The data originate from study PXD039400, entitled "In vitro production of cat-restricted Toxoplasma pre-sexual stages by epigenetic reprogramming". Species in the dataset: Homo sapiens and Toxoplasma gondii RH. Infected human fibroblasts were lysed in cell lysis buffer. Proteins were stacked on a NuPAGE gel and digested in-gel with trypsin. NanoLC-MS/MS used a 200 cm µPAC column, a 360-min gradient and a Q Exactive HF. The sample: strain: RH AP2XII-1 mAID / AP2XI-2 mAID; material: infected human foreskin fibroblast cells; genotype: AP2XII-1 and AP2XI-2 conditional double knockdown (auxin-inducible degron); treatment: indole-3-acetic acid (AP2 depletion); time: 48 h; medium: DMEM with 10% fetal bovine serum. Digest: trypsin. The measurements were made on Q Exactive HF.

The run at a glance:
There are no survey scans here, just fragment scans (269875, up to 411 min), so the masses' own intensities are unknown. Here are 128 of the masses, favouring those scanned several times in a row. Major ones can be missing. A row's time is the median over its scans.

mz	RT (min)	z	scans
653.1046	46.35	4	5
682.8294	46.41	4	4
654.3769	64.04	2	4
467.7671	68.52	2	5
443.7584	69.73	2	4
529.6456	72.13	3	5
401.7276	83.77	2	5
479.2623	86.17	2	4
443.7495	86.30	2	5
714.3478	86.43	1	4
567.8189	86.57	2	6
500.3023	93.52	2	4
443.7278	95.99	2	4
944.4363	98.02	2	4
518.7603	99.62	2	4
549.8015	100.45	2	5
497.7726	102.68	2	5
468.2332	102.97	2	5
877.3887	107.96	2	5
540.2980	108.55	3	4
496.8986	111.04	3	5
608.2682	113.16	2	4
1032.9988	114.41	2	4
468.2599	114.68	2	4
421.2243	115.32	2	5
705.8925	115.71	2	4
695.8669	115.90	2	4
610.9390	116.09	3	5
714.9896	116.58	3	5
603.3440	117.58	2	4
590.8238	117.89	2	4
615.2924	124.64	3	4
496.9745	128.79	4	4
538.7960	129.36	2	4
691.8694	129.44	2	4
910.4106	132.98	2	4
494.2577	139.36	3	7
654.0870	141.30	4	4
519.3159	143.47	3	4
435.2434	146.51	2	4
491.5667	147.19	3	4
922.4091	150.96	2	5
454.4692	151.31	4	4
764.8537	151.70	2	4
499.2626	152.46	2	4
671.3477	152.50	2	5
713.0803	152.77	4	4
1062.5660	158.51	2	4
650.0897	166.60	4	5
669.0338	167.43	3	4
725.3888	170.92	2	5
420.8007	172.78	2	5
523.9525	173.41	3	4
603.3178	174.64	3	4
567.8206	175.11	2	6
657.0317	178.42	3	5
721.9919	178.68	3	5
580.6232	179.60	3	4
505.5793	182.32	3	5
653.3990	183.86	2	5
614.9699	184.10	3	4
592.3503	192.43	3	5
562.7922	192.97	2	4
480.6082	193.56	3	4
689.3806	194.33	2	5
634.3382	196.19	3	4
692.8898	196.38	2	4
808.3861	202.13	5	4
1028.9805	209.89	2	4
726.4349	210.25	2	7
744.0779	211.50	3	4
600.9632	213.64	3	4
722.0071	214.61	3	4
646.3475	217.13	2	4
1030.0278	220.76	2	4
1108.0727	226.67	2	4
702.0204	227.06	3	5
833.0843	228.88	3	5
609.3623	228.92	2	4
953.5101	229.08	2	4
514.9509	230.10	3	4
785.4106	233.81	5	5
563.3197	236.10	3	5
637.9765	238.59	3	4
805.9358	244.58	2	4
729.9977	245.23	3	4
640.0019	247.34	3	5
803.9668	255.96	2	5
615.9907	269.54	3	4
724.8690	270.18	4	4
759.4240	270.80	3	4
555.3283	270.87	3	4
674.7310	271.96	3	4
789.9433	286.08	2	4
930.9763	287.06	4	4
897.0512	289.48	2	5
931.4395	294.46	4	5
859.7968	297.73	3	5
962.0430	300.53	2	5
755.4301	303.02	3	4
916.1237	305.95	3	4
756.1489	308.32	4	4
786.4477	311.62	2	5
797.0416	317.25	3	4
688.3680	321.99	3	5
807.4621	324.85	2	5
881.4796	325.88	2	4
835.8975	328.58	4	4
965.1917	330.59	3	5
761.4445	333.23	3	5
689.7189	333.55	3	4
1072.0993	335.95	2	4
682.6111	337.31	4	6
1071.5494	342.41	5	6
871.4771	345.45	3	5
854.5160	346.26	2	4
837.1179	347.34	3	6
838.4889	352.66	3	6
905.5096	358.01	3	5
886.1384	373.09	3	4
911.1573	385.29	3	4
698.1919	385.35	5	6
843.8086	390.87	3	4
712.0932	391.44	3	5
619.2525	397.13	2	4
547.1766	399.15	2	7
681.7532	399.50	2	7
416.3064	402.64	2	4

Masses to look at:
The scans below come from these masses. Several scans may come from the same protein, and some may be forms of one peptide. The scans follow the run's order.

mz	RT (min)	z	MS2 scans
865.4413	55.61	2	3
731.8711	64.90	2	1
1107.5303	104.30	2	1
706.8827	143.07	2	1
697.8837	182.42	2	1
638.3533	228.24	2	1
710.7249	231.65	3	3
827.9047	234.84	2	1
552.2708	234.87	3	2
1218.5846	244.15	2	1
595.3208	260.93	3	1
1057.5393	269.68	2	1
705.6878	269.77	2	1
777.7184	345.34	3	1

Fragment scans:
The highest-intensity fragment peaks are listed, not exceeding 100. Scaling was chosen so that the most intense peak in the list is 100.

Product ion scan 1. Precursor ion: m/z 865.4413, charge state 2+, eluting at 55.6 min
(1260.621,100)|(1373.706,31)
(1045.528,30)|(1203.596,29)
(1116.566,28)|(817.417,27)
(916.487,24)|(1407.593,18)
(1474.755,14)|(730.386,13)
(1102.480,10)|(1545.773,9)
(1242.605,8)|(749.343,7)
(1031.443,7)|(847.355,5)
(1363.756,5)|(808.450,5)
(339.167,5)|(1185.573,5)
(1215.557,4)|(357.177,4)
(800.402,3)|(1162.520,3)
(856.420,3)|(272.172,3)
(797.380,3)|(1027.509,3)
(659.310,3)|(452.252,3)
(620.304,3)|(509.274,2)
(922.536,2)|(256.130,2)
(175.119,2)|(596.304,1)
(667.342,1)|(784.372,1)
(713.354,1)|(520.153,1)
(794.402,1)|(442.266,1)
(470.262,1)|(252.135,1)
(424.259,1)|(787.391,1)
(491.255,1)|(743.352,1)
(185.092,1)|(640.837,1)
Candidate peptides:
#1 SPATLGSAEVSPASASAAR (99%)
From: type I protein arginine methyltransferase (BN1205_013610, A0A0F7UTX5, Toxoplasma gondii)
What each peak is: 175.119 y1; 185.092 b2; 256.130 b3; 339.167 b4-H2O; 357.177 b4; 442.266 a5; 452.252 b5-H2O; 470.262 b5; 509.274 b6-H2O; 596.304 b7-H2O; 667.342 b8-H2O; 713.354 y8-NH3; 730.386 y8; 817.417 y9; 916.487 y10; 1027.509 y11-H2O; 1045.528 y11; 1116.566 y12; 1203.596 y13; 1242.605 y14-H2O; 1260.621 y14; 1373.706 y15; 1474.755 y16

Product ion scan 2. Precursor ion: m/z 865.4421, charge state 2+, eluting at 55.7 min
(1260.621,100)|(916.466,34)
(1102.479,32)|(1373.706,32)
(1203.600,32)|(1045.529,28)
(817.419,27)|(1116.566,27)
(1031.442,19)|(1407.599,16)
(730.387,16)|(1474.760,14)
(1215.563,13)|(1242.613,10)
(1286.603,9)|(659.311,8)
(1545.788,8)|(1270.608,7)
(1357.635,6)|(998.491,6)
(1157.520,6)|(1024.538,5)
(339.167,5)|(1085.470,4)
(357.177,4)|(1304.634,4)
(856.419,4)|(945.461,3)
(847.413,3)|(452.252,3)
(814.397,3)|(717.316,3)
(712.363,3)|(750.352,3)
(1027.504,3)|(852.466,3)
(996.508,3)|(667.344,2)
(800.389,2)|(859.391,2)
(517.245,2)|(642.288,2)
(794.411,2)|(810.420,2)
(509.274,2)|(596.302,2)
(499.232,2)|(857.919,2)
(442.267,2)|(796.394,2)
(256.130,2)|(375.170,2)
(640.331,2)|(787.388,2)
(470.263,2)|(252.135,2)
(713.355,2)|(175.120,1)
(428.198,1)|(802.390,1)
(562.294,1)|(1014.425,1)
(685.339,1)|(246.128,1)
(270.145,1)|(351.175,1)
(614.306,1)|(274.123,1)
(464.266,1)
Same precursor as scan 1 and at about the same time. Recurring here: that scan's y8, y9, y11, y12, y13, y14, y15 and y16.
Candidate peptides:
#1 SPATLGSAEVSPASASAAR (99%)
From: type I protein arginine methyltransferase (BN1205_013610, A0A0F7UTX5, Toxoplasma gondii)
What each peak is: 175.120 y1; 252.135 internal PAT-H2O; 256.130 b3; 270.145 internal PAT; 339.167 b4-H2O; 357.177 b4; 442.267 a5; 452.252 b5-H2O; 470.263 b5; 509.274 b6-H2O; 562.294 y6; 596.302 b7-H2O; 667.344 b8-H2O; 713.355 y8-NH3; 730.387 y8; 800.389 y9-NH3; 814.397 b9; 817.419 y9; 1045.529 y11; 1116.566 y12; 1203.600 y13; 1242.613 y14-H2O; 1260.621 y14; 1373.706 y15; 1474.760 y16; 1545.788 y17

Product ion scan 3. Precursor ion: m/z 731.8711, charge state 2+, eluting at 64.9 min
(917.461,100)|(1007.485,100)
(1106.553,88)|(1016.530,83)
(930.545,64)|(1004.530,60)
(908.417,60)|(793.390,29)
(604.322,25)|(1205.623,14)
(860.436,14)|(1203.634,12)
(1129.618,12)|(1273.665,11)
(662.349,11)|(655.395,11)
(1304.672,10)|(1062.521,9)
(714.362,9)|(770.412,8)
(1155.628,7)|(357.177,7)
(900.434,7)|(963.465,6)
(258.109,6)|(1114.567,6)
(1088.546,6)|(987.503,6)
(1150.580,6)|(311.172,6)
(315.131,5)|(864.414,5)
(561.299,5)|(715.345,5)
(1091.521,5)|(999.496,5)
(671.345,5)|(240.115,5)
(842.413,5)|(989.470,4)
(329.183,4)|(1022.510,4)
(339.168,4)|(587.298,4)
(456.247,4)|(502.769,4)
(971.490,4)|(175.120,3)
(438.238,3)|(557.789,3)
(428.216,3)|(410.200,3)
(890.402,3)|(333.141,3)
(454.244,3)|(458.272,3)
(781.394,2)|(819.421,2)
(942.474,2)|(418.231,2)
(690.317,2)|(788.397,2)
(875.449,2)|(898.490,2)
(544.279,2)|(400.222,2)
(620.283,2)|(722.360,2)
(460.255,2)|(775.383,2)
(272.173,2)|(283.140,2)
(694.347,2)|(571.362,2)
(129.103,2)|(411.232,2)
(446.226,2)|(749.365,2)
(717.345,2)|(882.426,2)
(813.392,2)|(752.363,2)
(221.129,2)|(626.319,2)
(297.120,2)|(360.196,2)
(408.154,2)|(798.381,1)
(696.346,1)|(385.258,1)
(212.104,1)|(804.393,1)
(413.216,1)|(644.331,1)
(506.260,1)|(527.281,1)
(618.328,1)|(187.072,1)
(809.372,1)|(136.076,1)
Candidate peptides:
#1 EGAVVVDMTTSTPR (90%)
From: 3-hydroxyisobutyrate dehydrogenase (TGRH88_067570, A0A7J6K259, Toxoplasma gondii)
What each peak is: 175.120 y1; 187.072 b2; 258.109 b3; 272.173 y2; 329.183 a4; 339.168 b4-H2O; 357.177 b4; 438.238 b5-H2O; 456.247 b5; 460.255 y4; 544.279 y5-NH3; 561.299 y5; 662.349 y6; 775.383 y7-H2O; 793.390 y7; 890.402 y8-H2O; 908.417 y8; 989.470 y9-H2O; 1007.485 y9; 1088.546 y10-H2O; 1106.553 y10; 1205.623 y11

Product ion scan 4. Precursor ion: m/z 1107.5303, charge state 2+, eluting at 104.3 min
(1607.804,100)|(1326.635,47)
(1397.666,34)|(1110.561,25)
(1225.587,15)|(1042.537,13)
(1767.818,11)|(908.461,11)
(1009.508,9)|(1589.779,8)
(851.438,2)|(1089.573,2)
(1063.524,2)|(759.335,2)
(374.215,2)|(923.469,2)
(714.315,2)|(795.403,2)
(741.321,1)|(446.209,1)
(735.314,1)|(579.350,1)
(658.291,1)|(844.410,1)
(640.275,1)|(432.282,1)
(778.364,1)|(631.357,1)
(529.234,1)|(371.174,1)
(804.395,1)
Candidate peptides:
#1 TALC(+57.02)C(+57.02)PLATDTTGGYSAVAAGR at M+1 (99%)
From: type I protein arginine methyltransferase (BN1205_013610, A0A0F7UTX5, Toxoplasma gondii)
What each peak is: 371.174 internal C(+57.02)PL; 374.215 y4; 446.209 b4; 631.357 y7; 795.403 y17-H2O 2+; 804.395 y17 2+; 851.438 y9; 908.461 y10; 1009.508 y11; 1110.561 y12; 1225.587 y13; 1326.635 y14; 1397.666 y15; 1589.779 y17-H2O; 1607.804 y17; 1767.818 y18

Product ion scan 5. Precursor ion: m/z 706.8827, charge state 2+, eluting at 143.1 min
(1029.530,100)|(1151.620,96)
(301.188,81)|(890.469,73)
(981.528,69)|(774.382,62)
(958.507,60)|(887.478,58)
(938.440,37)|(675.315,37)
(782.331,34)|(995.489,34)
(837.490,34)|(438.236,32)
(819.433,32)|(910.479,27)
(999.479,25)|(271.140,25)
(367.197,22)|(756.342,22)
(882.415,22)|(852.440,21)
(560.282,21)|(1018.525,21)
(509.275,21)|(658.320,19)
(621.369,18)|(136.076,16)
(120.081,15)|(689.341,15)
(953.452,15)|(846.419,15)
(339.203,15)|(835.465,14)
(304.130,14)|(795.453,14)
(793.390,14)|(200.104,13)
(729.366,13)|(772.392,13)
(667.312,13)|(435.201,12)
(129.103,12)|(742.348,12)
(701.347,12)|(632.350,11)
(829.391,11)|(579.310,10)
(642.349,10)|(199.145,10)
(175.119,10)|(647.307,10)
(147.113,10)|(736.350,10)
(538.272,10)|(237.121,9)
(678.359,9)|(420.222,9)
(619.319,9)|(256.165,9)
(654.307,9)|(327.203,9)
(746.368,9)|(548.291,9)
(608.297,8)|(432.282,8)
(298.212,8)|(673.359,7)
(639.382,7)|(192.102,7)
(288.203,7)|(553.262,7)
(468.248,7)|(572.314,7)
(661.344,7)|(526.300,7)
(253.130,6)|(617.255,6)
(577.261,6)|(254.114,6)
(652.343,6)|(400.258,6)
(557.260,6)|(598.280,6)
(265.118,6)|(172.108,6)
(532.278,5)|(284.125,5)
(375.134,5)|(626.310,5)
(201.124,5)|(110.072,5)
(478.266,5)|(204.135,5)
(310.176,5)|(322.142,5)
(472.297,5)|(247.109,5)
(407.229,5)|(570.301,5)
Candidate peptides:
#1 QAALAALVDC(+57.02)VPGK (99%)
From: 3-hydroxyisobutyrate dehydrogenase (TGRH88_067570, A0A7J6K259, Toxoplasma gondii)
What each peak is: 129.103 y1-H2O; 147.113 y1; 172.108 a2; 200.104 b2; 204.135 y2; 253.130 b3-H2O; 254.114 b3-NH3; 256.165 internal AAL; 271.140 b3; 301.188 y3; 327.203 internal AALA; 367.197 b4-NH3; 375.134 internal VDC(+57.02); 400.258 y4; 438.236 b5-NH3; 509.275 b6-NH3; 526.300 b6; 560.282 y5; 621.369 b7-H2O; 639.382 b7; 675.315 y6; 774.382 y7; 835.465 b9-H2O; 887.478 y8; 958.507 y9; 995.489 b10-H2O; 1029.530 y10

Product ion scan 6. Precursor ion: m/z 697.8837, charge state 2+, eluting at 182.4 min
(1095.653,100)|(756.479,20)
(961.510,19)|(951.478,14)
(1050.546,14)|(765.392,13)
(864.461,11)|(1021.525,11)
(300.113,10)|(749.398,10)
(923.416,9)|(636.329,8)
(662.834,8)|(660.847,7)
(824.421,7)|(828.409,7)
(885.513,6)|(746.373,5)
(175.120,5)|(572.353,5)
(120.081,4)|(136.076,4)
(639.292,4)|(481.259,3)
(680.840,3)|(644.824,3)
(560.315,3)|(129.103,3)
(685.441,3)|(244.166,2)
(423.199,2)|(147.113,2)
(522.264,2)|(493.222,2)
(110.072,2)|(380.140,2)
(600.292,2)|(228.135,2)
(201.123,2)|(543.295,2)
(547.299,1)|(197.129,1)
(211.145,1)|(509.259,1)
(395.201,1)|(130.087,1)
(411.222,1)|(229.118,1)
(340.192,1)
Candidate peptides:
#1 C(+39.99)RPLEALGAVVAR (75%)
From: 3-hydroxyisobutyrate dehydrogenase (TGRH88_067570, A0A7J6K259, Toxoplasma gondii), if the peptide is right
What each peak is: 175.120 y1; 211.145 internal PL; 228.135 internal GAV; 300.113 b2; 380.140 b3-NH3; 411.222 internal PLEA; 493.222 b4-NH3; 572.353 y6; 639.292 b5; 685.441 y7; 756.479 y8; 885.513 y9; 951.478 b9; 1050.546 b10; 1095.653 y11

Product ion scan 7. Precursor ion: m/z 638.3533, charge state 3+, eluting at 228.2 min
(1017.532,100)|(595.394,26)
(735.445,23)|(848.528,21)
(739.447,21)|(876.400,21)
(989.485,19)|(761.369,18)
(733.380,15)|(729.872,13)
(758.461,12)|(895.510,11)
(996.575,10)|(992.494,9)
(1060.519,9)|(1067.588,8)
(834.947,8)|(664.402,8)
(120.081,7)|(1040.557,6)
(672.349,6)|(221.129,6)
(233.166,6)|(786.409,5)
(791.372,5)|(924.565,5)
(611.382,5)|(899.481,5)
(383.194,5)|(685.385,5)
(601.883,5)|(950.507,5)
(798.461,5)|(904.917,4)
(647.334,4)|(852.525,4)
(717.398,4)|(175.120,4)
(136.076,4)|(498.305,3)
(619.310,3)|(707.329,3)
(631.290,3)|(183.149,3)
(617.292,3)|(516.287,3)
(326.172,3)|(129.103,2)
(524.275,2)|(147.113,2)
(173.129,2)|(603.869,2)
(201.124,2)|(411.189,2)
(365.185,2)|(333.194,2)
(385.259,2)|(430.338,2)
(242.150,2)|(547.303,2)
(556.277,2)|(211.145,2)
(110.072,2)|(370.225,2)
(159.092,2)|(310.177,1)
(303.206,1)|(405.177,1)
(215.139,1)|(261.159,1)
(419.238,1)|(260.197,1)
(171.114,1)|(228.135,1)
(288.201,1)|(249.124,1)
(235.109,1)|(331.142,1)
Candidate peptides:
#1 KGIQALQLALDNMNNLR at M+1 (99%)
From: 3-hydroxyisobutyrate dehydrogenase (TGRH88_067570, A0A7J6K259, Toxoplasma gondii)
What each peak is: 175.120 y1; 288.201 y2; 370.225 b7 2+; 498.305 b5; 516.287 y4; 611.382 b6; 647.334 y5; 739.447 b7; 761.369 y6; 852.525 b8; 876.400 y7; 989.485 y8; 1060.519 y9

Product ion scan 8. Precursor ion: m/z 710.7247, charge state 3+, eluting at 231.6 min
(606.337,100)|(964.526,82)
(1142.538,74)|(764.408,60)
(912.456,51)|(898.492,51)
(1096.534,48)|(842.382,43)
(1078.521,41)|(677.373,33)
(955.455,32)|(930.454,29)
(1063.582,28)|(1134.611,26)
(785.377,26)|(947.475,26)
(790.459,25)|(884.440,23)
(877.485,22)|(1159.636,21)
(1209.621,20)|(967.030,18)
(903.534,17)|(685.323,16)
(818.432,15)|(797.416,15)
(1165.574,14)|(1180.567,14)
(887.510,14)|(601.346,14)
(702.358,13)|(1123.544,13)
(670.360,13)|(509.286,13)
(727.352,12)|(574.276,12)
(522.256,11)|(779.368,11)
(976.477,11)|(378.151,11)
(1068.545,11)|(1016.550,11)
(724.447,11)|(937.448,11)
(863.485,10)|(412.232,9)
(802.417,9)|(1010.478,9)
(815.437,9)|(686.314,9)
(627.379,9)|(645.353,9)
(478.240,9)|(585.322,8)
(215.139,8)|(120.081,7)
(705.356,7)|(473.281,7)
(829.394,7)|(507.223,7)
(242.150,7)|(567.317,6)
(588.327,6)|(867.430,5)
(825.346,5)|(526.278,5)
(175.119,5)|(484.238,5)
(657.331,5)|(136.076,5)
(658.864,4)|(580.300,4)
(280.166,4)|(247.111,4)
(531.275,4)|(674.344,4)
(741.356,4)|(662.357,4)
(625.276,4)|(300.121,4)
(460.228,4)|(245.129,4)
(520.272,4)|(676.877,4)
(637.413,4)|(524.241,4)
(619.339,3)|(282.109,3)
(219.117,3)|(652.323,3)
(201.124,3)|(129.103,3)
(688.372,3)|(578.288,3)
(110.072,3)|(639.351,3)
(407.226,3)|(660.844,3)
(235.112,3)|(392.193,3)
Candidate peptides:
#1 QPVVDYIDPSLLLAPPHQK (99%)
From: type I protein arginine methyltransferase (BN1205_013610, A0A0F7UTX5, Toxoplasma gondii)
What each peak is: 110.072 immonium H; 129.103 y1-H2O; 136.076 immonium Y; 282.109 internal DPS-H2O; 300.121 internal DPS; 407.226 b4-NH3; 412.232 y3; 509.286 y4; 522.256 b5-NH3; 606.337 y5; 677.373 y6; 685.323 b6-NH3; 702.358 b6; 790.459 y7; 797.416 b7-H2O; 815.437 b7; 903.534 y8; 912.456 b8-H2O; 930.454 b8; 1010.478 b9-NH3; 1096.534 b10-H2O; 1209.621 b11-H2O

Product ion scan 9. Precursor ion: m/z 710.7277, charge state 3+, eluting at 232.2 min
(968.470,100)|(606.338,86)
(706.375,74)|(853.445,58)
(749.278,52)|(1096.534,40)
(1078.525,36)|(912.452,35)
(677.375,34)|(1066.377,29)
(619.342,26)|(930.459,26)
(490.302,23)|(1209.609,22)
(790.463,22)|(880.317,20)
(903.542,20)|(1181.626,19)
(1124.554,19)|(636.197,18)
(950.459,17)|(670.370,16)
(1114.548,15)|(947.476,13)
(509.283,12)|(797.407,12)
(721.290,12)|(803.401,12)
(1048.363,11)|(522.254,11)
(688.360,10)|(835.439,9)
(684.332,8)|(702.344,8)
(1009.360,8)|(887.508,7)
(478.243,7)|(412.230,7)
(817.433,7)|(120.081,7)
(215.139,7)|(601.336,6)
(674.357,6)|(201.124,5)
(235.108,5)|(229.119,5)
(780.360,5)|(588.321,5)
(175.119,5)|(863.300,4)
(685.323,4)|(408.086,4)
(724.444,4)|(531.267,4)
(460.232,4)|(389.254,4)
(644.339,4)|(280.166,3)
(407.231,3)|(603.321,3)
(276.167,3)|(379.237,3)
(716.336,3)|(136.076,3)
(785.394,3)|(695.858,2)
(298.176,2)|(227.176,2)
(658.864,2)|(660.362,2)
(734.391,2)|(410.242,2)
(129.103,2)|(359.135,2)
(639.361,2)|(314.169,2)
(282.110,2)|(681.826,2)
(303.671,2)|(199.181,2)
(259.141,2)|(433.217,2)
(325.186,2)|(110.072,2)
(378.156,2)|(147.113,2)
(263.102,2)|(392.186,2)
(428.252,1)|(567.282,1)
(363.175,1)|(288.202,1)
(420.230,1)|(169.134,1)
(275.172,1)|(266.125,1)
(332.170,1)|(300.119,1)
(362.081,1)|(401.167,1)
Same precursor as scan 8. Shared peaks include that scan's b6, b8, y3, y4, y5, y6, y7 and y8.
Candidate peptides:
#1 QPVVDYIDPSLLLAPPHQK (99%)
From: type I protein arginine methyltransferase (BN1205_013610, A0A0F7UTX5, Toxoplasma gondii)
What each peak is: 110.072 immonium H; 129.103 y1-H2O; 136.076 immonium Y; 147.113 y1; 275.172 y2; 280.166 internal PSL-H2O; 282.110 internal DPS-H2O; 298.176 internal PSL; 300.119 internal DPS; 303.671 y5 2+; 314.169 internal VVD; 325.186 b3; 332.170 internal PPH; 363.175 internal PHQ; 379.237 internal LAPP; 407.231 b4-NH3; 412.230 y3; 460.232 internal PPHQ; 509.283 y4; 522.254 b5-NH3; 606.338 y5; 677.375 y6; 684.332 b6-H2O; 685.323 b6-NH3; 702.344 b6; 790.463 y7; 903.542 y8; 912.452 b8-H2O; 930.459 b8; 1096.534 b10-H2O; 1114.548 b10; 1209.609 b11-H2O

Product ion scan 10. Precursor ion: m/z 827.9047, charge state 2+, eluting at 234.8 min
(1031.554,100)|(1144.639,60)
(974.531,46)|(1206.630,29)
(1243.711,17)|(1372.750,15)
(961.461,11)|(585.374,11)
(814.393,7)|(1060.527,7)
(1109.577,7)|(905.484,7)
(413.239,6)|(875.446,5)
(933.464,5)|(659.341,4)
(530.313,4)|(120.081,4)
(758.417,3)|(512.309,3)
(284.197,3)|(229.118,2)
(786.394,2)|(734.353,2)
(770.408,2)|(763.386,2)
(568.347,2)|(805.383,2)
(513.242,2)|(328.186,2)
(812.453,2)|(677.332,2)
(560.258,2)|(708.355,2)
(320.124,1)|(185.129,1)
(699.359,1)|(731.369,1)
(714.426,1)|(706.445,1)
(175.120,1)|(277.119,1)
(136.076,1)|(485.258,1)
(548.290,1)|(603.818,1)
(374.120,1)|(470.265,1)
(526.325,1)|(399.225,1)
Candidate peptides:
#1 GDFEPGFFVEHFVK (90%)
From: 3-hydroxyisobutyrate dehydrogenase (TGRH88_067570, A0A7J6K259, Toxoplasma gondii)
What each peak is: 120.081 immonium F; 320.124 b3; 530.313 y4; 603.818 y10 2+; 758.417 y6; 905.484 y7; 1109.577 y9; 1206.630 y10
Apparently also in the isolation window: ALVEVLGPYEPLLSR (2+, m/z 828.48): 175.120 y1; 185.129 b2; 284.197 b3; 413.239 b4; 512.309 b5; 585.374 y5; 974.531 y8; 1031.554 y9; 1144.639 y10; 1243.711 y11; 1372.750 y12

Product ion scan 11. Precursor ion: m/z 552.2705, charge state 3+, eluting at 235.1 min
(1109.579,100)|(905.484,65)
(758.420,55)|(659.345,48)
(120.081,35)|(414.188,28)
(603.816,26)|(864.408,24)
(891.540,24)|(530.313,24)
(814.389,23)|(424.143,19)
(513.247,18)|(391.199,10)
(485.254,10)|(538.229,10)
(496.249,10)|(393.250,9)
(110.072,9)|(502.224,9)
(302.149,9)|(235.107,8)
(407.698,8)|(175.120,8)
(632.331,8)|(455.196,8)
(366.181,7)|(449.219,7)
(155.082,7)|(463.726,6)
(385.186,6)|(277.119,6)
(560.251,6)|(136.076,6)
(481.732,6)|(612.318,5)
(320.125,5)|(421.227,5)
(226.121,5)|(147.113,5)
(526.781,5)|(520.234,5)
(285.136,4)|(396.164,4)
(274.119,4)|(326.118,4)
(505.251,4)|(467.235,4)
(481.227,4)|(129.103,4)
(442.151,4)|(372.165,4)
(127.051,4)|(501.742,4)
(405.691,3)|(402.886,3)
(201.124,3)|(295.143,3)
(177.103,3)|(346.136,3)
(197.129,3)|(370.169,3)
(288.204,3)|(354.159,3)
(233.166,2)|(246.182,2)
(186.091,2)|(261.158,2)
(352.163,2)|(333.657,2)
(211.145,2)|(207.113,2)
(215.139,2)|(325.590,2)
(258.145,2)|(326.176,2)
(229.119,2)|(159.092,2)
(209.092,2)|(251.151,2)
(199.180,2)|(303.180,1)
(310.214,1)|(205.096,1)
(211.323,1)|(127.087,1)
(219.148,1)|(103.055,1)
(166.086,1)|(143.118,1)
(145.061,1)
Same neutral mass as scan 10, in a different charge state and at about the same time. Shared peaks include that scan's b3, y4, y6, y7, y9 and y10 2+.
Candidate peptides:
#1 GDFEPGFFVEHFVK (99%)
From: 3-hydroxyisobutyrate dehydrogenase (TGRH88_067570, A0A7J6K259, Toxoplasma gondii)
What each peak is: 110.072 immonium H; 120.081 immonium F; 127.087 internal PG-CO; 129.103 y1-H2O; 145.061 a2; 147.113 y1; 155.082 internal PG; 177.103 internal GF-CO; 197.129 y3 2+; 201.124 internal VE-CO; 205.096 internal GF; 229.119 internal VE; 246.182 y2; 277.119 internal FE; 285.136 internal HF; 295.143 internal FF; 302.149 internal PGF; 320.125 b3; 352.163 internal GFF; 366.181 internal VEH; 393.250 y3; 449.219 internal PGFF; 513.247 internal FVEH; 526.781 y8 2+; 530.313 y4; 603.816 y10 2+; 659.345 y5; 758.420 y6; 905.484 y7; 1109.579 y9

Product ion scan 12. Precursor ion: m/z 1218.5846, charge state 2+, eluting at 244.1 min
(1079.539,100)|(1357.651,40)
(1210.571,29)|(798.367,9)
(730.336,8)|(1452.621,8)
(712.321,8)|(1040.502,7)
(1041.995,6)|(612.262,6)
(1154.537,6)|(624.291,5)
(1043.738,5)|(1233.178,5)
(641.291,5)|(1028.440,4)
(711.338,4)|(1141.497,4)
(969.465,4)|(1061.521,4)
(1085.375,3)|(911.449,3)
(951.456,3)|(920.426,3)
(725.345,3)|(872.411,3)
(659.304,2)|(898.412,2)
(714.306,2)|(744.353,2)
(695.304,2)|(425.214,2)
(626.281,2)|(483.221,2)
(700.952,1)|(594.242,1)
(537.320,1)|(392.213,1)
Candidate peptides: unidentified

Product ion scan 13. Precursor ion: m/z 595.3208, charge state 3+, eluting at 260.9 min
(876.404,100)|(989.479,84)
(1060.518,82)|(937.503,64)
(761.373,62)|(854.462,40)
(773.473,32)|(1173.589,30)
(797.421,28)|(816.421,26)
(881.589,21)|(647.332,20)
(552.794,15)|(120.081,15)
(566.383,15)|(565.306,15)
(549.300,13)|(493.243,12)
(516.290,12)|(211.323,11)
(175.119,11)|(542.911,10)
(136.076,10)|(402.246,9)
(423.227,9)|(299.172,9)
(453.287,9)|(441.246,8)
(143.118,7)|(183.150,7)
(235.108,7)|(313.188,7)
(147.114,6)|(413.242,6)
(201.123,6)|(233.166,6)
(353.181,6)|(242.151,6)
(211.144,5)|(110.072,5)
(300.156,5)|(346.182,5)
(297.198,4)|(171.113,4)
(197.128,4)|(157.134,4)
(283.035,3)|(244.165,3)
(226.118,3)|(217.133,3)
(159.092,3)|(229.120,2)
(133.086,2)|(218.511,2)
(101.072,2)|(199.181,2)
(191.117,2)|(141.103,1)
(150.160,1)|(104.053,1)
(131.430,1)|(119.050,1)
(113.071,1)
Candidate peptides:
#1 GIQALQLALDNMNNLR (99%)
From: 3-hydroxyisobutyrate dehydrogenase (TGRH88_067570, A0A7J6K259, Toxoplasma gondii)
What each peak is: 101.072 immonium Q; 104.053 immonium M; 143.118 a2; 171.113 b2; 175.119 y1; 201.123 internal LD-CO; 229.120 internal LD; 242.151 internal IQ; 299.172 b3; 300.156 internal ALD; 313.188 internal IQA; 353.181 b4-NH3; 402.246 y3; 413.242 internal LALD; 441.246 internal QALQ; 516.290 y4; 647.332 y5; 761.373 y6; 876.404 y7; 989.479 y8; 1060.518 y9; 1173.589 y10

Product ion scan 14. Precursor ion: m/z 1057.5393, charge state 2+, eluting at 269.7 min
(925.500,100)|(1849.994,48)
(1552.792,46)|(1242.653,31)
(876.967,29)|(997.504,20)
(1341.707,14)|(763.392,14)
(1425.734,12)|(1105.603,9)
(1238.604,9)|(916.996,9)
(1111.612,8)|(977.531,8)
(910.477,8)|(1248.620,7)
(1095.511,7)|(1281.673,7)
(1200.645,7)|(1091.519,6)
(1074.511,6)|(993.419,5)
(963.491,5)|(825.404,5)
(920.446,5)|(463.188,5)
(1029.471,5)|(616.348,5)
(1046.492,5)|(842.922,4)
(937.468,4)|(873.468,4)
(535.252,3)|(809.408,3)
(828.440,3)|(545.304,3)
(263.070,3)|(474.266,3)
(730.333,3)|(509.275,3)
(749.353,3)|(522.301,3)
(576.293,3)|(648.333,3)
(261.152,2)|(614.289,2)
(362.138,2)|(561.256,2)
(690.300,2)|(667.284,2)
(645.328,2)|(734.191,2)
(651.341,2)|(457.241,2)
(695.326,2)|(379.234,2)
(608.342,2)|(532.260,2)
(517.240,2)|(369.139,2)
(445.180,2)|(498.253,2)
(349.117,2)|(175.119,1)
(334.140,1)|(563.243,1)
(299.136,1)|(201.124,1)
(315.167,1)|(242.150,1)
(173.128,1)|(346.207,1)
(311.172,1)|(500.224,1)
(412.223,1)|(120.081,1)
Candidate peptides:
#1 TVM(+15.99)DVGAGSGILSFFAAQAGAK (90%)
From: type I protein arginine methyltransferase (BN1205_013610, A0A0F7UTX5, Toxoplasma gondii)
What each peak is: 120.081 immonium F; 173.128 a2; 201.124 b2; 346.207 y4; 445.180 b4-H2O; 457.241 y5-NH3; 463.188 b4; 474.266 y5; 498.253 b5-CH4SO; 545.304 y6; 616.348 y7; 690.300 b7; 910.477 y9; 997.504 y10; 1552.792 y17

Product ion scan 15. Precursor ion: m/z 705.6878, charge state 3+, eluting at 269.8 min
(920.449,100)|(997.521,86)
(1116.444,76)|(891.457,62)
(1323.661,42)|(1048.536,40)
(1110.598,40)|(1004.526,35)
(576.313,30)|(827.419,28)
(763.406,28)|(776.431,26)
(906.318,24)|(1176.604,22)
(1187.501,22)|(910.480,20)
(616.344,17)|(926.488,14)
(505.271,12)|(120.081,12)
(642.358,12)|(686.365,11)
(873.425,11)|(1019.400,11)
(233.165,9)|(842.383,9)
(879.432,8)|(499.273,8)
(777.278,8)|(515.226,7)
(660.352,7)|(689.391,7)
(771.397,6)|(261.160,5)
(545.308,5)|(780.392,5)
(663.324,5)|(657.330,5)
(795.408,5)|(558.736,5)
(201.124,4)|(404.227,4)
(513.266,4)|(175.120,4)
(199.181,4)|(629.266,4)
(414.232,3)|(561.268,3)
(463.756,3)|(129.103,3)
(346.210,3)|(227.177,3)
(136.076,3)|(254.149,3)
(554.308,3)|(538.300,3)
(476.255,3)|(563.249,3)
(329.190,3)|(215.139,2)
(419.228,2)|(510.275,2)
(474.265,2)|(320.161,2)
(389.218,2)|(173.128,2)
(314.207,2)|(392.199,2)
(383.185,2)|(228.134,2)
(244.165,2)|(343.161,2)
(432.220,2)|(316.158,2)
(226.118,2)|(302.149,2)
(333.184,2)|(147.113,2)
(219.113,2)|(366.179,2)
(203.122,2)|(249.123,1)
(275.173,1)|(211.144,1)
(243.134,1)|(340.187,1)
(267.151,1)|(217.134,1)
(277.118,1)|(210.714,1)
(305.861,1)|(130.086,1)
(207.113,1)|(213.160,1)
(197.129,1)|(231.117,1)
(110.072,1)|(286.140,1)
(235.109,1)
Candidate peptides:
#1 TVM(+15.99)DVGAGSGILSFFAAQAGAK at M+1 (90%)
From: type I protein arginine methyltransferase (BN1205_013610, A0A0F7UTX5, Toxoplasma gondii)
What each peak is: 120.081 immonium F; 129.103 y1-H2O; 130.086 y1-NH3; 147.113 y1; 173.128 a2; 201.124 b2; 228.134 internal VGA; 275.173 y3; 314.207 internal ILS; 320.161 a3; 343.161 internal DVGA; 346.210 y4; 474.265 y5; 545.308 y6; 616.344 y7; 763.406 y8; 910.480 y9; 997.521 y10; 1110.598 y11

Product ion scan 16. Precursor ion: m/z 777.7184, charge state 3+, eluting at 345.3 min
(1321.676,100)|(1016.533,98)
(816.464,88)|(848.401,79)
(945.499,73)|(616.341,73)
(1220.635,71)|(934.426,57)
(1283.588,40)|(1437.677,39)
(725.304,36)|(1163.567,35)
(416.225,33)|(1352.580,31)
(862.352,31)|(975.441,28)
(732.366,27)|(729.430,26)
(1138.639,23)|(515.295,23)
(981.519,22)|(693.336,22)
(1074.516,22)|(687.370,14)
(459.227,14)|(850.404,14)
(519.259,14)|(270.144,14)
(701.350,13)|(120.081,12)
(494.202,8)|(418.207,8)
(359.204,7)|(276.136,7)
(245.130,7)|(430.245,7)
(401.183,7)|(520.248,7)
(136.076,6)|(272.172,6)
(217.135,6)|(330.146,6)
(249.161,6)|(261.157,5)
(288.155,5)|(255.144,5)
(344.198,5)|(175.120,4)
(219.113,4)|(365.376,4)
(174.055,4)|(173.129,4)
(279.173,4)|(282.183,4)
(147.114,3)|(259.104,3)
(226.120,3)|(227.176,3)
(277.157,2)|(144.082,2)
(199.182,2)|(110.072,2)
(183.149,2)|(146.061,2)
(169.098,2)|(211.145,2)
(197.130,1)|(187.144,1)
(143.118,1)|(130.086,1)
Candidate peptides:
#1 SSLYIAPFVDYVLHSDMMNK at M+1 (90%)
From: type I protein arginine methyltransferase (BN1205_013610, A0A0F7UTX5, Toxoplasma gondii)
What each peak is: 110.072 immonium H; 120.081 immonium F; 130.086 y1-NH3; 136.076 immonium Y; 147.114 y1; 261.157 y2; 270.144 b3-H2O; 282.183 internal IAP; 288.155 b3; 344.198 internal PFV; 459.227 internal PFVD; 725.304 y6; 848.401 y14 2+; 862.352 y7; 975.441 y8; 1074.516 y9; 1352.580 y11

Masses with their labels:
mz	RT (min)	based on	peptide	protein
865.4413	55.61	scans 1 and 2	SPATLGSAEVSPASASAAR	type I protein arginine methyltransferase (A0A0F7UTX5)
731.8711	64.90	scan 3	EGAVVVDMTTSTPR	3-hydroxyisobutyrate dehydrogenase (A0A7J6K259)
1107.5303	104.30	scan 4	TALC(+57.02)C(+57.02)PLATDTTGGYSAVAAGR at M+1	type I protein arginine methyltransferase (A0A0F7UTX5)
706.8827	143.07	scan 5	QAALAALVDC(+57.02)VPGK	3-hydroxyisobutyrate dehydrogenase (A0A7J6K259)
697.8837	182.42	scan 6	C(+39.99)RPLEALGAVVAR (uncertain)	3-hydroxyisobutyrate dehydrogenase (A0A7J6K259), if the peptide is right
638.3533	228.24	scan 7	KGIQALQLALDNMNNLR at M+1	3-hydroxyisobutyrate dehydrogenase (A0A7J6K259)
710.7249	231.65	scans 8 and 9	QPVVDYIDPSLLLAPPHQK	type I protein arginine methyltransferase (A0A0F7UTX5)
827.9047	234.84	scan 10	GDFEPGFFVEHFVK	3-hydroxyisobutyrate dehydrogenase (A0A7J6K259)
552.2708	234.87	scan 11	GDFEPGFFVEHFVK	3-hydroxyisobutyrate dehydrogenase (A0A7J6K259)
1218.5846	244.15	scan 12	unassigned	-
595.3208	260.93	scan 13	GIQALQLALDNMNNLR	3-hydroxyisobutyrate dehydrogenase (A0A7J6K259)
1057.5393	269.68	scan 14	TVM(+15.99)DVGAGSGILSFFAAQAGAK	type I protein arginine methyltransferase (A0A0F7UTX5)
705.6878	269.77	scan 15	TVM(+15.99)DVGAGSGILSFFAAQAGAK at M+1	type I protein arginine methyltransferase (A0A0F7UTX5)
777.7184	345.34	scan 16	SSLYIAPFVDYVLHSDMMNK at M+1	type I protein arginine methyltransferase (A0A0F7UTX5)

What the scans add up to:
- Scans 1, 2, 4, 8, 9, 14, 15 and 16: 5 peptides of type I protein arginine methyltransferase (BN1205_013610, A0A0F7UTX5, Toxoplasma gondii). These scans cover residues 101-122, 172-190, 251-272, 359-378 and 406-424 of its 660 residues.
- Scans 3, 5, 7, 10, 11 and 13: 5 peptides of 3-hydroxyisobutyrate dehydrogenase (TGRH88_067570, A0A7J6K259, Toxoplasma gondii). These scans cover residues 13-26, 112-125, 251-264 and 301-317 of its 320 residues. Scan 6 may belong here too.